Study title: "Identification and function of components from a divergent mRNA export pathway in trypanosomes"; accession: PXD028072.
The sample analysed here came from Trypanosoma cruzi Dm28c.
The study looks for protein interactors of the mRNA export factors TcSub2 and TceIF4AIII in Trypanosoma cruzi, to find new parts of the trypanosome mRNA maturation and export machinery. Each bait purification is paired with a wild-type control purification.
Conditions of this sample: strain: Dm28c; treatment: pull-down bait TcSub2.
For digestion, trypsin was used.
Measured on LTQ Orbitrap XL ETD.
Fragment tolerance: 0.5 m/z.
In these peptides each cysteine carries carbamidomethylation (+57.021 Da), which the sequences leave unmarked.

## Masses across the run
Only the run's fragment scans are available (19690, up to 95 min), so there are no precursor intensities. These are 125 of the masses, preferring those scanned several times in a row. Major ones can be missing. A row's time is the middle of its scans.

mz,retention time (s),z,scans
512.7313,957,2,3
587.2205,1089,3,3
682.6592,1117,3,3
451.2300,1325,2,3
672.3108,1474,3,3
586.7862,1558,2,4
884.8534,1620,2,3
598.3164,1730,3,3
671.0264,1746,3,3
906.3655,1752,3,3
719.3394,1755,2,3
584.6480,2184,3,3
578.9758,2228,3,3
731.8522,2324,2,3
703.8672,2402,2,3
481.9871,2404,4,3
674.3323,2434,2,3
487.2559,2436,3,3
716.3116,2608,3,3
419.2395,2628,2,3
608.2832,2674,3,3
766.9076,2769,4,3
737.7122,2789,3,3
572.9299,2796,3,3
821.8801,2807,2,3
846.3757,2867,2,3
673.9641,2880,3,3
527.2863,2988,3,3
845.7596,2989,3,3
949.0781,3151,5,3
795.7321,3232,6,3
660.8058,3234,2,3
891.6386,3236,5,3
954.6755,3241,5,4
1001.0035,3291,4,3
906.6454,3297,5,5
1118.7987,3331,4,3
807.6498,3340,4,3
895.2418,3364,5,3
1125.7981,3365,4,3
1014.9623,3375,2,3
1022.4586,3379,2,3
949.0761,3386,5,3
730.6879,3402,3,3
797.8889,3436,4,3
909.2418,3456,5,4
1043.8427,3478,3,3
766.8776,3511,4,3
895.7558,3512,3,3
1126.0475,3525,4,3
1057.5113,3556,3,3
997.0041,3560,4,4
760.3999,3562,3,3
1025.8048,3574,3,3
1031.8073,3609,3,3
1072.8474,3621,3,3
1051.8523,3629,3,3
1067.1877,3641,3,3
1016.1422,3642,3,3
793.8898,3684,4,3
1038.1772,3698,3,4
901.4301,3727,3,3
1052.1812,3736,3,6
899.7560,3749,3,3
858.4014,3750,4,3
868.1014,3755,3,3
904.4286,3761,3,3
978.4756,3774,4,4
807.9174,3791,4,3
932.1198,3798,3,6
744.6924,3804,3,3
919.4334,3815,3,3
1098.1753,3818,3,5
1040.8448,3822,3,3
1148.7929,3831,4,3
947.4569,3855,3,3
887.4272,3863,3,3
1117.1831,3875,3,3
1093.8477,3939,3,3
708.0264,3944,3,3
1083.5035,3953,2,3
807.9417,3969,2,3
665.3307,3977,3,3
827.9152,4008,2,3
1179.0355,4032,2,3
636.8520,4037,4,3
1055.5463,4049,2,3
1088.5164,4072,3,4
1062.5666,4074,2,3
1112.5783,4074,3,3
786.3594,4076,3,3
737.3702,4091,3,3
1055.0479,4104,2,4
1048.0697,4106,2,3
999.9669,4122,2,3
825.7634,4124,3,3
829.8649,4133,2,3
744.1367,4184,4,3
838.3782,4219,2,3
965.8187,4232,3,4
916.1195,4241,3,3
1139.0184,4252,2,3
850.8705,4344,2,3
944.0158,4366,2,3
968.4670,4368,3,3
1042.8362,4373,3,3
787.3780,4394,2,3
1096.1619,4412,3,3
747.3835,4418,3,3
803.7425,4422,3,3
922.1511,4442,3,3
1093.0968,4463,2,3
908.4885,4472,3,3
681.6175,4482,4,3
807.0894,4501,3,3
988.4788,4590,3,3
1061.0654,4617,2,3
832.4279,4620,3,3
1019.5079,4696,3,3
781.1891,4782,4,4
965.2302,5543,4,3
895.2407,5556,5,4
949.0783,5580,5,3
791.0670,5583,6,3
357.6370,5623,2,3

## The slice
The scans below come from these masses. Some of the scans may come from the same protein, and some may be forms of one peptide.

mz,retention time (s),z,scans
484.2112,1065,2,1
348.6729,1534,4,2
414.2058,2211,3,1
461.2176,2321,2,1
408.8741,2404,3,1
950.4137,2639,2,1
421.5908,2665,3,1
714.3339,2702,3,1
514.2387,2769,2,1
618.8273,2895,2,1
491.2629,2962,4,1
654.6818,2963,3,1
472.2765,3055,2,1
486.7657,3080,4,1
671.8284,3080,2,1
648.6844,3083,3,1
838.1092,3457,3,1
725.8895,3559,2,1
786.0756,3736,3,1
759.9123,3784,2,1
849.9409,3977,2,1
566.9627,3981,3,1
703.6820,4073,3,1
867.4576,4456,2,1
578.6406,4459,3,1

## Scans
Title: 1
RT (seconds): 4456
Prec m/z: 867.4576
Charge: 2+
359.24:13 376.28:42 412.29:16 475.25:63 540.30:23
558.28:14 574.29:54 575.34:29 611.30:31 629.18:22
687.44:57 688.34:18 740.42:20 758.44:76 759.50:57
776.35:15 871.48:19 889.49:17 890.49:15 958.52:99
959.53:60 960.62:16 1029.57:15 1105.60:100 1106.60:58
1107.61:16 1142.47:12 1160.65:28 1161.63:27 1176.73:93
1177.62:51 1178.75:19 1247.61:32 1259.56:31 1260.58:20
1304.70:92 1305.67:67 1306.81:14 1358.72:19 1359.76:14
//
Ranking:
#1 DGSGIGAAFISALVVNDK, probability 99%
Source protein: Phosphotransferase (TCDM_04644, V5BQ43)
What each peak is:
* 359.24 = y3-17
* 376.28 = y3
* 412.29 = b5-18
* 475.25 = y4
* 540.30 = b7-18
* 558.28 = b7
* 574.29 = y5
* 611.30 = b8-18
* 629.18 = b8
* 687.44 = y6
* 688.34 = y6 13C
* 740.42 = y7-18
* 758.44 = y7
* 776.35 = b9
* 871.48 = b10-18
* 889.49 = b10
* 958.52 = y9
* 959.53 = y9 13C
* 1029.57 = b12-18
* 1105.60 = y10
* 1106.60 = y10 13C
* 1142.47 = b13-18
* 1160.65 = b13
* 1176.73 = y11
* 1177.62 = y11 13C
* 1247.61 = y12
* 1259.56 = b14
* 1260.58 = b14 13C
* 1304.70 = y13
* 1305.67 = y13 13C
* 1358.72 = b15
* 1359.76 = b15 13C

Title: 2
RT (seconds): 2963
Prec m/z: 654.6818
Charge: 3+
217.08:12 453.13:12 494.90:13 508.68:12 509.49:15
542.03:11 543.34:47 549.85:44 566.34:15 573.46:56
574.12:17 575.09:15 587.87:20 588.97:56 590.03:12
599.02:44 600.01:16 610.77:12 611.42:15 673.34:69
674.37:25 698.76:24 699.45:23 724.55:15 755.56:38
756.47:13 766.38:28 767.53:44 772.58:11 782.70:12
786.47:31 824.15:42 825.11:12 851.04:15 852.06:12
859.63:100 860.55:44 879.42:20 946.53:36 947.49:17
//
Ranking:
#1 MIAHLAELHCLPSALASK, probability 99%
Source protein: Phosphotransferase (TCDM_04644, V5BQ43)
What each peak is:
* 217.08 = a2 or y2-17
* 453.13 = b4
* 508.68 = b9^2
* 549.85 = y15^3
* 566.34 = b5
* 573.46 = y16^3
* 588.97 = b10^2
* 599.02 = y11^2
* 673.34 = y7
* 674.37 = y7 13C
* 698.76 = y13^2
* 755.56 = y14^2
* 766.38 = b7
* 786.47 = y8
* 824.15 = y15^2
* 859.63 = y16^2
* 879.42 = b8
* 946.53 = y9
* 947.49 = y9 13C

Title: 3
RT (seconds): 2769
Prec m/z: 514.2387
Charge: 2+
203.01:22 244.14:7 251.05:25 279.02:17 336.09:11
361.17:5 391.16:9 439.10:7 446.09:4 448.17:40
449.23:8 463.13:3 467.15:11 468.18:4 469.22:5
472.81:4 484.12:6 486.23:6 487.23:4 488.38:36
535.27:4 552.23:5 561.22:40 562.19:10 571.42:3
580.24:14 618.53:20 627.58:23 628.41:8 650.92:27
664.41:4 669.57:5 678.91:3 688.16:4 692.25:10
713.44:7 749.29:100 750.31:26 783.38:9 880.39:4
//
Ranking:
#1 FMGMISADR, probability 99%
Source protein: Phosphotransferase (TCDM_04644, V5BQ43)
What each peak is:
* 251.05 = a2
* 279.02 = b2
* 336.09 = b3
* 361.17 = y3
* 439.10 = a4
* 448.17 = y4
* 467.15 = b4
* 468.18 = b4 13C
* 552.23 = a5
* 561.22 = y5
* 580.24 = b5
* 692.25 = y6
* 749.29 = y7
* 750.31 = y7 13C
* 880.39 = y8

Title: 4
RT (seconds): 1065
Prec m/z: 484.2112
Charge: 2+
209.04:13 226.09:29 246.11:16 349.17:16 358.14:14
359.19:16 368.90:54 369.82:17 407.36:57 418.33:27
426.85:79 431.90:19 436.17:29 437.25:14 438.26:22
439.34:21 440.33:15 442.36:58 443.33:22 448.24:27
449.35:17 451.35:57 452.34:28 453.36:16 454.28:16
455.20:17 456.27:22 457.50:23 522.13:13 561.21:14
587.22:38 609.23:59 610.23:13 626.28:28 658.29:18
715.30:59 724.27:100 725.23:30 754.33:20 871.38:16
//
Ranking:
#1 DKDSDTMR, probability 99%
Source protein: Phosphotransferase (TCDM_04644, V5BQ43)
What each peak is:
* 226.09 = b2-18
* 359.19 = b3
* 407.36 = y3
* 426.85 = y7^2
* 522.13 = y4
* 561.21 = b5
* 609.23 = y5
* 610.23 = y5 13C
* 724.27 = y6
* 725.23 = y6 13C

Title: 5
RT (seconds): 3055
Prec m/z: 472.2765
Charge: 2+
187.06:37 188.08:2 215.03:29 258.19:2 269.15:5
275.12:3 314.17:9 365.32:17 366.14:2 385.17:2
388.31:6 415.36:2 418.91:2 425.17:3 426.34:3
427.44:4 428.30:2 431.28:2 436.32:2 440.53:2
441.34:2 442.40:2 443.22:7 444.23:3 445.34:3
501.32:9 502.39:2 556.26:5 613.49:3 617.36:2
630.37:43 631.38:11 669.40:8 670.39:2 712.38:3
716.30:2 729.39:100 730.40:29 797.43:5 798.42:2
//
Ranking:
#1 DVVELLQK, probability 99%
Source protein: Phosphotransferase (TCDM_04644, V5BQ43)
What each peak is:
* 187.06 = a2
* 215.03 = b2
* 258.19 = y2-17
* 275.12 = y2
* 314.17 = b3
* 365.32 = y6^2
* 388.31 = y3
* 425.17 = b4-18
* 443.22 = b4
* 501.32 = y4
* 502.39 = y4 13C
* 556.26 = b5
* 630.37 = y5
* 631.38 = y5 13C
* 669.40 = b6
* 670.39 = b6 13C
* 712.38 = y6-17
* 729.39 = y6
* 730.40 = y6 13C
* 797.43 = b7
* 798.42 = b7 13C

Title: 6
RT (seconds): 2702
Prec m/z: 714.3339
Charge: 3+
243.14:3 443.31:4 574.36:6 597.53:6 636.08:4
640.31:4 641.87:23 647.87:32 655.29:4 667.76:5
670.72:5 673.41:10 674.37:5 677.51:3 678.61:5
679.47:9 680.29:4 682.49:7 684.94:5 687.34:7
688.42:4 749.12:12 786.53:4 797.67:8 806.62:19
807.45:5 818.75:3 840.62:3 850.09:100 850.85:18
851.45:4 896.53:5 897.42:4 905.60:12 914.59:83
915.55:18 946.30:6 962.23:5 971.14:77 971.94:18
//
Ranking: none found

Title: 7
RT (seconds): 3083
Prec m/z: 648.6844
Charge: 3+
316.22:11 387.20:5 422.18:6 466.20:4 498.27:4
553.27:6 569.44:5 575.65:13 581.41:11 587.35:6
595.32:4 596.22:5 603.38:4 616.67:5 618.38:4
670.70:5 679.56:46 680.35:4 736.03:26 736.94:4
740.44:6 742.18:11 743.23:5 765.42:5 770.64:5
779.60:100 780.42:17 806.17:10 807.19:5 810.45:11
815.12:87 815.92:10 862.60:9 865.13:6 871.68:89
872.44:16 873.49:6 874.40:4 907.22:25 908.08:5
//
Ranking:
#1 MALASLANQFTVGKDHLK, probability 90%
Source protein: Phosphotransferase (TCDM_04644, V5BQ43)
What each peak is:
* 316.22 = b3
* 387.20 = b4
* 581.41 = y16^3
* 587.35 = b6
* 679.56 = y12^2
* 736.03 = y13^2
* 779.60 = y14^2
* 806.17 = y15-18^2
* 815.12 = y15^2
* 862.60 = y16-18^2
* 871.68 = y16^2
* 907.22 = y17^2

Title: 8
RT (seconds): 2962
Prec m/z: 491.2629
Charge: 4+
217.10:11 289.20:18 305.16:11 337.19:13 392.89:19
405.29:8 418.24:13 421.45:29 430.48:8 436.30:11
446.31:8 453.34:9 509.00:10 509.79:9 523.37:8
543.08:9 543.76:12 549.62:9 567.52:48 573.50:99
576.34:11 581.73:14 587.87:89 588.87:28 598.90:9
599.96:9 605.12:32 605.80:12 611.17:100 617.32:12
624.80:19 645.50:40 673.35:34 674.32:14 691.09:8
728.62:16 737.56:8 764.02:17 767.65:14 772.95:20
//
The same neutral mass as scan 2, at another charge and at about the same time. Recurring here: scan 2's b4, b9^2, y7, y11^2 and y16^3.
Ranking:
#1 MIAHLAELHCLPSALASK, probability 99%
Source protein: Phosphotransferase (TCDM_04644, V5BQ43)
What each peak is:
* 217.10 = a2 or y2-17
* 305.16 = y3
* 337.19 = y7^2
* 418.24 = y4
* 430.48 = b11^3
* 453.34 = b4
* 509.00 = b9^2
* 573.50 = y16^3
* 576.34 = y6
* 598.90 = y11^2
* 611.17 = y17^3
* 645.50 = b11^2
* 673.35 = y7
* 674.32 = y7 13C
* 737.56 = b13^2
* 764.02 = b14-18^2
* 772.95 = b14^2

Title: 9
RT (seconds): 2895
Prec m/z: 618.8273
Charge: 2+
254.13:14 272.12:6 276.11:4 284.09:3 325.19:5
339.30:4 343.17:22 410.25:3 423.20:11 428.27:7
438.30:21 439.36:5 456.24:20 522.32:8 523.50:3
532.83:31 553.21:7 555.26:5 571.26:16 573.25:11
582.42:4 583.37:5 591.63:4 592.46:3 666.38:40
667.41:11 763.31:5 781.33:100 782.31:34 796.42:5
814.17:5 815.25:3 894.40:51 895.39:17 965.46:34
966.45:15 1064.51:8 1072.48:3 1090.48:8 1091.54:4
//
Ranking:
#1 ATVAIDGSVFEK, probability 99%
Source protein: Phosphotransferase (TCDM_04644, V5BQ43)
What each peak is:
* 254.13 = b3-18
* 272.12 = b3
* 276.11 = y2
* 325.19 = b4-18
* 343.17 = b4
* 423.20 = y3
* 428.27 = a5
* 438.30 = b5-18
* 439.36 = b5-18 13C
* 456.24 = b5
* 522.32 = y4
* 523.50 = y4 13C
* 532.83 = y10^2
* 553.21 = b6-18
* 571.26 = b6
* 583.37 = y11^2
* 666.38 = y6
* 667.41 = y6 13C
* 763.31 = y7-18
* 781.33 = y7
* 782.31 = y7 13C
* 796.42 = b9-18
* 894.40 = y8
* 895.39 = y8 13C
* 965.46 = y9
* 966.45 = y9 13C
* 1064.51 = y10
* 1072.48 = b11-18
* 1090.48 = b11
* 1091.54 = b11 13C

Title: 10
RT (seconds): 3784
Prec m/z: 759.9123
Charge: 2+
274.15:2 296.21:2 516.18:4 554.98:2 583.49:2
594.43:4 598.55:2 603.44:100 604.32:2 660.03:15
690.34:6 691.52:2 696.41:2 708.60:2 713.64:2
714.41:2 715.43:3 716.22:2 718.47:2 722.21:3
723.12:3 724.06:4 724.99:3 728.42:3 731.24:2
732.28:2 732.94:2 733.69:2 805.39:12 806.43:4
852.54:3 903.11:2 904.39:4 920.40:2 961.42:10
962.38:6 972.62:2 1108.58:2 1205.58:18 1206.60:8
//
Ranking:
#1 LSIPFGVDSSIEVR, probability 99%
Source protein: Present in the outer mitochondrial membrane proteome 37 (C4B63_56g64, A0A2V2V0B6)
What each peak is:
* 274.15 = y2
* 296.21 = b3-18
* 516.18 = y4
* 554.98 = y10^2
* 603.44 = y5 or y11^2
* 660.03 = y12^2
* 690.34 = y6
* 691.52 = y6 13C
* 696.41 = b7-18
* 714.41 = b7
* 805.39 = y7
* 806.43 = y7 13C
* 904.39 = y8
* 961.42 = y9
* 962.38 = y9 13C
* 1108.58 = y10
* 1205.58 = y11
* 1206.60 = y11 13C

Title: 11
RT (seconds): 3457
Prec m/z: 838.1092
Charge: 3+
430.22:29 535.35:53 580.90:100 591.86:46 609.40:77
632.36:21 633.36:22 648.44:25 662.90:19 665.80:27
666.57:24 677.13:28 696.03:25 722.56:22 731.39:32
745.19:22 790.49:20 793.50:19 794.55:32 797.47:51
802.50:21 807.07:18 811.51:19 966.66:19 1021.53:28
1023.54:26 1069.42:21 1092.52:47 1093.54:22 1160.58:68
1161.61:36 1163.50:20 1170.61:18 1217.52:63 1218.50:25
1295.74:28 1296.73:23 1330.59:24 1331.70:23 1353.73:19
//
Ranking:
#1 RLLQQNMNAILGPGCDVTTALAR, probability 90%
Source protein: Phosphotransferase (TCDM_04644, V5BQ43)
What each peak is:
* 430.22 = y4
* 535.35 = b9^2
* 580.90 = y11^2
* 591.86 = b10^2
* 609.40 = y12^2
* 632.36 = y6
* 648.44 = b11^2
* 665.80 = y13^2
* 677.13 = b12^2
* 722.56 = y14^2
* 731.39 = y7
* 1069.42 = b9
* 1160.58 = y11
* 1161.61 = y11 13C
* 1217.52 = y12
* 1218.50 = y12 13C
* 1295.74 = b11
* 1296.73 = b11 13C
* 1330.59 = y13
* 1331.70 = y13 13C

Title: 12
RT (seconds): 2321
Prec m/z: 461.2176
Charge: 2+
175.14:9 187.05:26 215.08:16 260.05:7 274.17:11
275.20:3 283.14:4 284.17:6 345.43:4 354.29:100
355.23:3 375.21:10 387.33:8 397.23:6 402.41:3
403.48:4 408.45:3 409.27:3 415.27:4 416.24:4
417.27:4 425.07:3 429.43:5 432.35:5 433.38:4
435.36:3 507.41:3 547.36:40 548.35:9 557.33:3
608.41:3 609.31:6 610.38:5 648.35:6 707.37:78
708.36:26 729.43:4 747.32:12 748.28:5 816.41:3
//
Ranking:
#1 DVCCLVR, probability 99%
Source protein: Phosphotransferase (TCDM_04644, V5BQ43)
What each peak is:
* 175.14 = y1
* 187.05 = a2
* 215.08 = b2
* 274.17 = y2
* 354.29 = y5^2
* 375.21 = b3
* 387.33 = y3
* 547.36 = y4
* 548.35 = y4 13C
* 648.35 = b5
* 707.37 = y5
* 708.36 = y5 13C
* 729.43 = b6-18
* 747.32 = b6
* 748.28 = b6 13C

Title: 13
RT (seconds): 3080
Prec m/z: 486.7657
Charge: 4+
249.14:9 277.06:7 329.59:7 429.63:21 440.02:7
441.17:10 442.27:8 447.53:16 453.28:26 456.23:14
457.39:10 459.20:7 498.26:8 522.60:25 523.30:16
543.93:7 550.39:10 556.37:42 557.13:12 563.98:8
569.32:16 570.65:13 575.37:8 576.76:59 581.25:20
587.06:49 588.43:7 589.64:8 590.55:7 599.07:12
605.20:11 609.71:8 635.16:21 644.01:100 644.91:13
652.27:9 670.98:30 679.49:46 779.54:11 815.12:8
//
Ranking:
#1 MALASLANQFTVGKDHLK, probability 90%
Source protein: Phosphotransferase (TCDM_04644, V5BQ43)
What each peak is:
* 456.23 = b5-18
* 543.93 = y15^3
* 569.32 = b6-18
* 587.06 = y10^2
* 605.20 = y17^3
* 644.01 = y11^2
* 679.49 = y12^2
* 779.54 = y14^2 or y7-17
* 815.12 = y15^2

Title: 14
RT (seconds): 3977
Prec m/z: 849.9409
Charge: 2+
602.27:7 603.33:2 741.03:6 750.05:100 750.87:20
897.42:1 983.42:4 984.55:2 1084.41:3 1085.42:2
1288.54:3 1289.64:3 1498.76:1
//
Ranking:
#1 TVPLGFTFSFPTEQK, probability 90%
Source protein: Phosphotransferase (TCDM_04644, V5BQ43)
What each peak is:
* 602.27 = y5
* 603.33 = y5 13C
* 741.03 = y13-18^2
* 750.05 = y13^2
* 983.42 = y8
* 984.55 = y8 13C
* 1084.41 = y9
* 1085.42 = y9 13C
* 1288.54 = y11
* 1289.64 = y11 13C
* 1498.76 = y13

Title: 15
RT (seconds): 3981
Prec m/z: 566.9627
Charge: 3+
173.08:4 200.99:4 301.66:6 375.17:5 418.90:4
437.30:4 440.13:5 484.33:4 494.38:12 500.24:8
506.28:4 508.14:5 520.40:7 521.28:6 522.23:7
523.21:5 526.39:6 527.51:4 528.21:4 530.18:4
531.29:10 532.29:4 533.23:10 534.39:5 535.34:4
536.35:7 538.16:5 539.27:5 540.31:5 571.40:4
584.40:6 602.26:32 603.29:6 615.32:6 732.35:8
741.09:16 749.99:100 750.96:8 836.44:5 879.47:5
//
Ranking:
#1 TVPLGFTFSFPTEQK, probability 90%
Source protein: Phosphotransferase (TCDM_04644, V5BQ43)
What each peak is:
* 173.08 = a2
* 200.99 = b2
* 418.90 = y7^2
* 602.26 = y5
* 603.29 = y5 13C
* 615.32 = b6
* 732.35 = y6-17
* 741.09 = y13-18^2
* 749.99 = y13^2
* 836.44 = y7

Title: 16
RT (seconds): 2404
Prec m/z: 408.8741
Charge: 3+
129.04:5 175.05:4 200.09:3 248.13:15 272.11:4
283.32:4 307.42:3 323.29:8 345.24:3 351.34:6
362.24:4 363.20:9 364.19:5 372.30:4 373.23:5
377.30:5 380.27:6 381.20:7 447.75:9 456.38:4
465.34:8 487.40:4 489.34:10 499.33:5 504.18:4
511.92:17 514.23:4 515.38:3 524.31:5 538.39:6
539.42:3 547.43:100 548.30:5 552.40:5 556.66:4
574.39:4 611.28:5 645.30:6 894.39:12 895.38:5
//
Ranking:
#1 MAKPWSFETK, probability 99%
Source protein: Phosphotransferase (TCDM_04644, V5BQ43)
What each peak is:
* 129.04 = y1-18
* 175.05 = a2
* 248.13 = y2
* 351.34 = b6^2
* 377.30 = y3
* 447.75 = y7^2
* 489.34 = b8^2
* 511.92 = y8^2
* 524.31 = y4
* 547.43 = y9^2
* 611.28 = y5
* 894.39 = y7
* 895.38 = y7 13C

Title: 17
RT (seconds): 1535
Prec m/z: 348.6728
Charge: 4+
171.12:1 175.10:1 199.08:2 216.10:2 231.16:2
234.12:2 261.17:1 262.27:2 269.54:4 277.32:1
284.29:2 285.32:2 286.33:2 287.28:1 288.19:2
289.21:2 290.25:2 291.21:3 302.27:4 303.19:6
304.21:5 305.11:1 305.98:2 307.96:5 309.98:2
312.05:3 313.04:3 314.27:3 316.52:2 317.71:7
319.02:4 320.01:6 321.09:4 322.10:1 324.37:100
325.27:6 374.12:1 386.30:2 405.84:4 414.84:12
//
Ranking: unassigned

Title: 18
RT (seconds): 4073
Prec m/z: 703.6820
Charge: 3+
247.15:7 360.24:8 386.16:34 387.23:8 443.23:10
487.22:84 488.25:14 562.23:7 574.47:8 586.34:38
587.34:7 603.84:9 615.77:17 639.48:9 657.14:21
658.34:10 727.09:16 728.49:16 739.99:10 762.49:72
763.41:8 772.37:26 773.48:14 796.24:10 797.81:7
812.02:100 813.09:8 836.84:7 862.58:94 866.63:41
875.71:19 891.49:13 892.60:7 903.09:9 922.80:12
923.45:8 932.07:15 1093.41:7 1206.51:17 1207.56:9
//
Ranking:
#1 FVLPVTAYDEAMDAVTPNR, probability 99%
Source protein: Phosphotransferase (TCDM_04644, V5BQ43)
What each peak is:
* 247.15 = b2
* 360.24 = b3
* 386.16 = y3
* 387.23 = y3 13C
* 487.22 = y4
* 488.25 = y4 13C
* 586.34 = y5
* 587.34 = y5 13C
* 603.84 = b11^2
* 727.09 = b13^2 or y13^2
* 728.49 = b7
* 762.49 = b14^2
* 772.37 = y7
* 773.48 = y7 13C
* 812.02 = b15^2
* 862.58 = b16^2
* 875.71 = y16^2
* 891.49 = b8
* 892.60 = b8 13C
* 932.07 = y17^2
* 1206.51 = b11
* 1207.56 = b11 13C

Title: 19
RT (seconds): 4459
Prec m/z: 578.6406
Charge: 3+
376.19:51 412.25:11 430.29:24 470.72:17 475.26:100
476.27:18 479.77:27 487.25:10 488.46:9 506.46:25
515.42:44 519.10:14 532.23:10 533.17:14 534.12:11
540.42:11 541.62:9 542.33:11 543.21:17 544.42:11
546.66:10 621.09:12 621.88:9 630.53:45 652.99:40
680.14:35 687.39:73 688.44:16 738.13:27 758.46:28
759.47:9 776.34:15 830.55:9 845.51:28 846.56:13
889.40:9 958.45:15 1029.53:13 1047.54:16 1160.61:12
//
The same neutral mass as scan 1, in a different charge state and at about the same time. Shared peaks include that scan's b9, b10, b13, y3, y4, y6 and y7.
Ranking:
#1 DGSGIGAAFISALVVNDK, probability 99%
Source protein: Phosphotransferase (TCDM_04644, V5BQ43)
What each peak is:
* 376.19 = y3
* 412.25 = b5-18
* 430.29 = b5
* 475.26 = y4
* 476.27 = y4 13C
* 479.77 = y9^2 or b11-18^2
* 487.25 = b6
* 515.42 = b12-18^2
* 630.53 = b14^2
* 652.99 = y13^2
* 680.14 = b15^2
* 687.39 = y6
* 688.44 = y6 13C
* 738.13 = y15^2
* 758.46 = y7
* 759.47 = y7 13C
* 776.34 = b9
* 845.51 = y8
* 846.56 = y8 13C
* 889.40 = b10
* 958.45 = b11-18 or y9
* 1029.53 = b12-18
* 1047.54 = b12
* 1160.61 = b13

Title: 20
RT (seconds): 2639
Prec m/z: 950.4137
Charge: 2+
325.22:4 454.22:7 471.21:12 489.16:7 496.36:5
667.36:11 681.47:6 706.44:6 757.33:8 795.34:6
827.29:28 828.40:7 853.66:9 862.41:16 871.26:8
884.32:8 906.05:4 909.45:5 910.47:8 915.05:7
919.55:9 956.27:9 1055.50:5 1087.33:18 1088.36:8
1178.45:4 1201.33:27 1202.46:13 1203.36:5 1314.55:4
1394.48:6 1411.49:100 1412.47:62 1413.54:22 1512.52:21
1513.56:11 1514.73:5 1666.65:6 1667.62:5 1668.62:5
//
Ranking:
#1 GTTQTPINMECGNFDSK, probability 99%
Source protein: Phosphotransferase (TCDM_04644, V5BQ43)
What each peak is:
* 471.21 = b5-18
* 489.16 = b5
* 667.36 = y6
* 681.47 = b7-18
* 706.44 = y12^2
* 795.34 = b8-18
* 827.29 = y7
* 828.40 = y7 13C
* 862.41 = y15-18^2
* 871.26 = y15^2
* 956.27 = y8
* 1055.50 = b10-18
* 1087.33 = y9
* 1088.36 = y9 13C
* 1201.33 = y10
* 1202.46 = y10 13C
* 1314.55 = y11
* 1394.48 = y12-17
* 1411.49 = y12
* 1412.47 = y12 13C
* 1512.52 = y13
* 1513.56 = y13 13C
* 1666.65 = b15
* 1667.62 = b15 13C

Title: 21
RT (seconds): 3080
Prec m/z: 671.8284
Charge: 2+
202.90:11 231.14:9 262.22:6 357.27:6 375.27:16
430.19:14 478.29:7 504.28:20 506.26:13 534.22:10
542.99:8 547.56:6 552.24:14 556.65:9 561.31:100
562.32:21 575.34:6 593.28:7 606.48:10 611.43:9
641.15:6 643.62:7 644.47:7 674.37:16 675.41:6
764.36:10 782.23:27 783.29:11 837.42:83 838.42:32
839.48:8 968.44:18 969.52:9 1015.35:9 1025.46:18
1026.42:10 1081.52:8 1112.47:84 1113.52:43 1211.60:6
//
Ranking:
#1 MVSGMYLGEISR, probability 99%
Source protein: Phosphotransferase (TCDM_04644, V5BQ43)
What each peak is:
* 231.14 = b2
* 262.22 = y2
* 375.27 = y3
* 478.29 = a5
* 504.28 = y4
* 506.26 = b5
* 556.65 = y10^2
* 561.31 = y5
* 562.32 = y5 13C
* 606.48 = y11^2
* 674.37 = y6
* 675.41 = y6 13C
* 764.36 = b7-18
* 782.23 = b7
* 783.29 = b7 13C
* 837.42 = y7
* 838.42 = y7 13C
* 968.44 = y8 or b9
* 1025.46 = y9
* 1026.42 = y9 13C
* 1081.52 = b10
* 1112.47 = y10
* 1113.52 = y10 13C
* 1211.60 = y11

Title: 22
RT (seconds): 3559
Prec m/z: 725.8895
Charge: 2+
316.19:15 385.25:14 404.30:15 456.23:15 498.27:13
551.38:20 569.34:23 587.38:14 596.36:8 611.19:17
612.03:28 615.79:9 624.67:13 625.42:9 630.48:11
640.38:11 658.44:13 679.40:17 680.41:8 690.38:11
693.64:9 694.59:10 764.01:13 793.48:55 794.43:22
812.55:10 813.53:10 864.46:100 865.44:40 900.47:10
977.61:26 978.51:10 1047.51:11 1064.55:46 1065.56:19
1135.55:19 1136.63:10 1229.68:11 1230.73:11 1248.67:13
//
Ranking:
#1 MALASLANQFTVGK, probability 99%
Source protein: Phosphotransferase (TCDM_04644, V5BQ43)
What each peak is:
* 316.19 = b3
* 404.30 = y4
* 456.23 = b5-18
* 551.38 = y5
* 569.34 = b6-18
* 587.38 = b6
* 640.38 = b7-18
* 658.44 = b7
* 679.40 = y6
* 680.41 = y6 13C
* 793.48 = y7
* 794.43 = y7 13C
* 864.46 = y8
* 865.44 = y8 13C
* 900.47 = b9
* 977.61 = y9
* 978.51 = y9 13C
* 1047.51 = b10
* 1064.55 = y10
* 1065.56 = y10 13C
* 1135.55 = y11
* 1136.63 = y11 13C
* 1229.68 = b12-18
* 1248.67 = y12

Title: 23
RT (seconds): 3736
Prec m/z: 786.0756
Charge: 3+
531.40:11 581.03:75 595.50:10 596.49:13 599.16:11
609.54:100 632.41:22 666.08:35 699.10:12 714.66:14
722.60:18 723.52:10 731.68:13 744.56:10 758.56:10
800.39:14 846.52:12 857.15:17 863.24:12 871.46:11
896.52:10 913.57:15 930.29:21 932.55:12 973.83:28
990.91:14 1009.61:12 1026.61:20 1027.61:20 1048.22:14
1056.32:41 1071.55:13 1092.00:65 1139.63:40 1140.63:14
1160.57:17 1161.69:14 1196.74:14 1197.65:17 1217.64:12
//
Compared with scan 11, this peptide measures about 156.10 Da lighter. Shared peaks include that scan's y6, y11, y11^2, y12, y12^2, y13^2 and y14^2. Shifted by that mass, divided by the ion's charge: that scan's b11 to 1139.63 (b10 here), b12^2 to 599.16 (b11^2 here).
Ranking:
#1 LLQQNMNAILGPGCDVTTALAR, probability 90%
Source protein: Phosphotransferase (TCDM_04644, V5BQ43)
What each peak is:
* 531.40 = y5
* 581.03 = y11^2
* 599.16 = b11^2
* 609.54 = y12^2
* 632.41 = y6
* 666.08 = y13^2
* 722.60 = y14^2
* 846.52 = y8
* 863.24 = b16^2
* 896.52 = b8-17
* 913.57 = b8 or b17^2
* 1009.61 = b9-17
* 1026.61 = b9
* 1056.32 = b20^2
* 1092.00 = b21^2
* 1139.63 = b10
* 1140.63 = b10 13C
* 1160.57 = y11
* 1161.69 = y11 13C
* 1196.74 = b11
* 1217.64 = y12

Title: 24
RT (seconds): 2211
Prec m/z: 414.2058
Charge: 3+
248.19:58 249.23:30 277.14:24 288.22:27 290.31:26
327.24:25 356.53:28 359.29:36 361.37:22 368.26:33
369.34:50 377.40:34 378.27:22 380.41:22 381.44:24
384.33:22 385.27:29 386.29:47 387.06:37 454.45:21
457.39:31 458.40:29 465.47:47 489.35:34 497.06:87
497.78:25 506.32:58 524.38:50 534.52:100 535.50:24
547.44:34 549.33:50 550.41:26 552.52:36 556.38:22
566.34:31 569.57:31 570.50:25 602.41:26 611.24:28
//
Compared with scan 16, this peptide measures about 16.00 Da heavier. The peaks in common include scan 16's y2, y3, y4, y5 and y9^2. Moved by the same mass, divided by the ion's charge: that scan's b6^2 to 359.29.
Ranking:
#1 M(ox)AKPWSFETK, probability 95%
Source protein: Phosphotransferase (TCDM_04644, V5BQ43)
What each peak is:
* 248.19 = y2
* 359.29 = b6^2
* 377.40 = y3
* 524.38 = y4
* 547.44 = y9^2
* 611.24 = y5

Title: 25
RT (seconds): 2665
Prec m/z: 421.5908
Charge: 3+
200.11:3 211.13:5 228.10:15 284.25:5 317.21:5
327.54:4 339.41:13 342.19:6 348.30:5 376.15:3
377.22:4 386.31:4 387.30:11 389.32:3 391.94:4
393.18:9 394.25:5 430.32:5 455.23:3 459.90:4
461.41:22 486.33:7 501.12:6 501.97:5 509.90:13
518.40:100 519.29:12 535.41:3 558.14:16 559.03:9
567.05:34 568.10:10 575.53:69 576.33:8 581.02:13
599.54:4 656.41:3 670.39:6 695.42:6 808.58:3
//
Ranking:
#1 LNNLLQHIAVK, probability 99%
Source protein: Phosphotransferase (TCDM_04644, V5BQ43)
What each peak is:
* 200.11 = a2
* 211.13 = b2-17
* 228.10 = b2
* 284.25 = y5^2
* 317.21 = y3
* 342.19 = b3
* 348.30 = y6^2
* 430.32 = y4
* 455.23 = b4
* 461.41 = y8^2
* 518.40 = y9^2
* 575.53 = y10^2
* 695.42 = y6
* 808.58 = y7

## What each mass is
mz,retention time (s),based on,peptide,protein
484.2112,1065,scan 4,DKDSDTMR,Phosphotransferase (V5BQ43)
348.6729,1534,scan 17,unassigned,-
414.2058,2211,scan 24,M(ox)AKPWSFETK,Phosphotransferase (V5BQ43)
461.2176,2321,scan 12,DVCCLVR,Phosphotransferase (V5BQ43)
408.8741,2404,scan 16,MAKPWSFETK,Phosphotransferase (V5BQ43)
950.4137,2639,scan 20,GTTQTPINMECGNFDSK,Phosphotransferase (V5BQ43)
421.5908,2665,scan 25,LNNLLQHIAVK,Phosphotransferase (V5BQ43)
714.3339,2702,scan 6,unassigned,-
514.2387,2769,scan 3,FMGMISADR,Phosphotransferase (V5BQ43)
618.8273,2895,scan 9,ATVAIDGSVFEK,Phosphotransferase (V5BQ43)
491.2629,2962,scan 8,MIAHLAELHCLPSALASK,Phosphotransferase (V5BQ43)
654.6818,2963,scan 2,MIAHLAELHCLPSALASK,Phosphotransferase (V5BQ43)
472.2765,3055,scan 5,DVVELLQK,Phosphotransferase (V5BQ43)
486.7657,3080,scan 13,MALASLANQFTVGKDHLK,Phosphotransferase (V5BQ43)
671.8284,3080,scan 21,MVSGMYLGEISR,Phosphotransferase (V5BQ43)
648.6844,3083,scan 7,MALASLANQFTVGKDHLK,Phosphotransferase (V5BQ43)
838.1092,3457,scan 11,RLLQQNMNAILGPGCDVTTALAR,Phosphotransferase (V5BQ43)
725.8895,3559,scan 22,MALASLANQFTVGK,Phosphotransferase (V5BQ43)
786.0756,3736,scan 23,LLQQNMNAILGPGCDVTTALAR,Phosphotransferase (V5BQ43)
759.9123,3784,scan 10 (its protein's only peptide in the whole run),LSIPFGVDSSIEVR,Present in the outer mitochondrial membrane proteome 37 (A0A2V2V0B6) (rests on one peptide)
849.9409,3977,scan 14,TVPLGFTFSFPTEQK,Phosphotransferase (V5BQ43)
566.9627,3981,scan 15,TVPLGFTFSFPTEQK,Phosphotransferase (V5BQ43)
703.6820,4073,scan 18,FVLPVTAYDEAMDAVTPNR,Phosphotransferase (V5BQ43)
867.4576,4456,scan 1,DGSGIGAAFISALVVNDK,Phosphotransferase (V5BQ43)
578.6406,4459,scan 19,DGSGIGAAFISALVVNDK,Phosphotransferase (V5BQ43)

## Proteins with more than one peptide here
- Scans 1, 2, 3, 4, 5, 7, 8, 9, 11, 12, 13, 14, 15, 16, 18, 19, 20, 21, 22, 23, 24 and 25: 17 peptides of Phosphotransferase (TCDM_04644, V5BQ43). These scans cover residues 5-23, 29-46, 153-167, 190-197, 260-276, 279-297, 305-316, 318-354, 384-390, 414-425 and 431-471 of its 471 residues.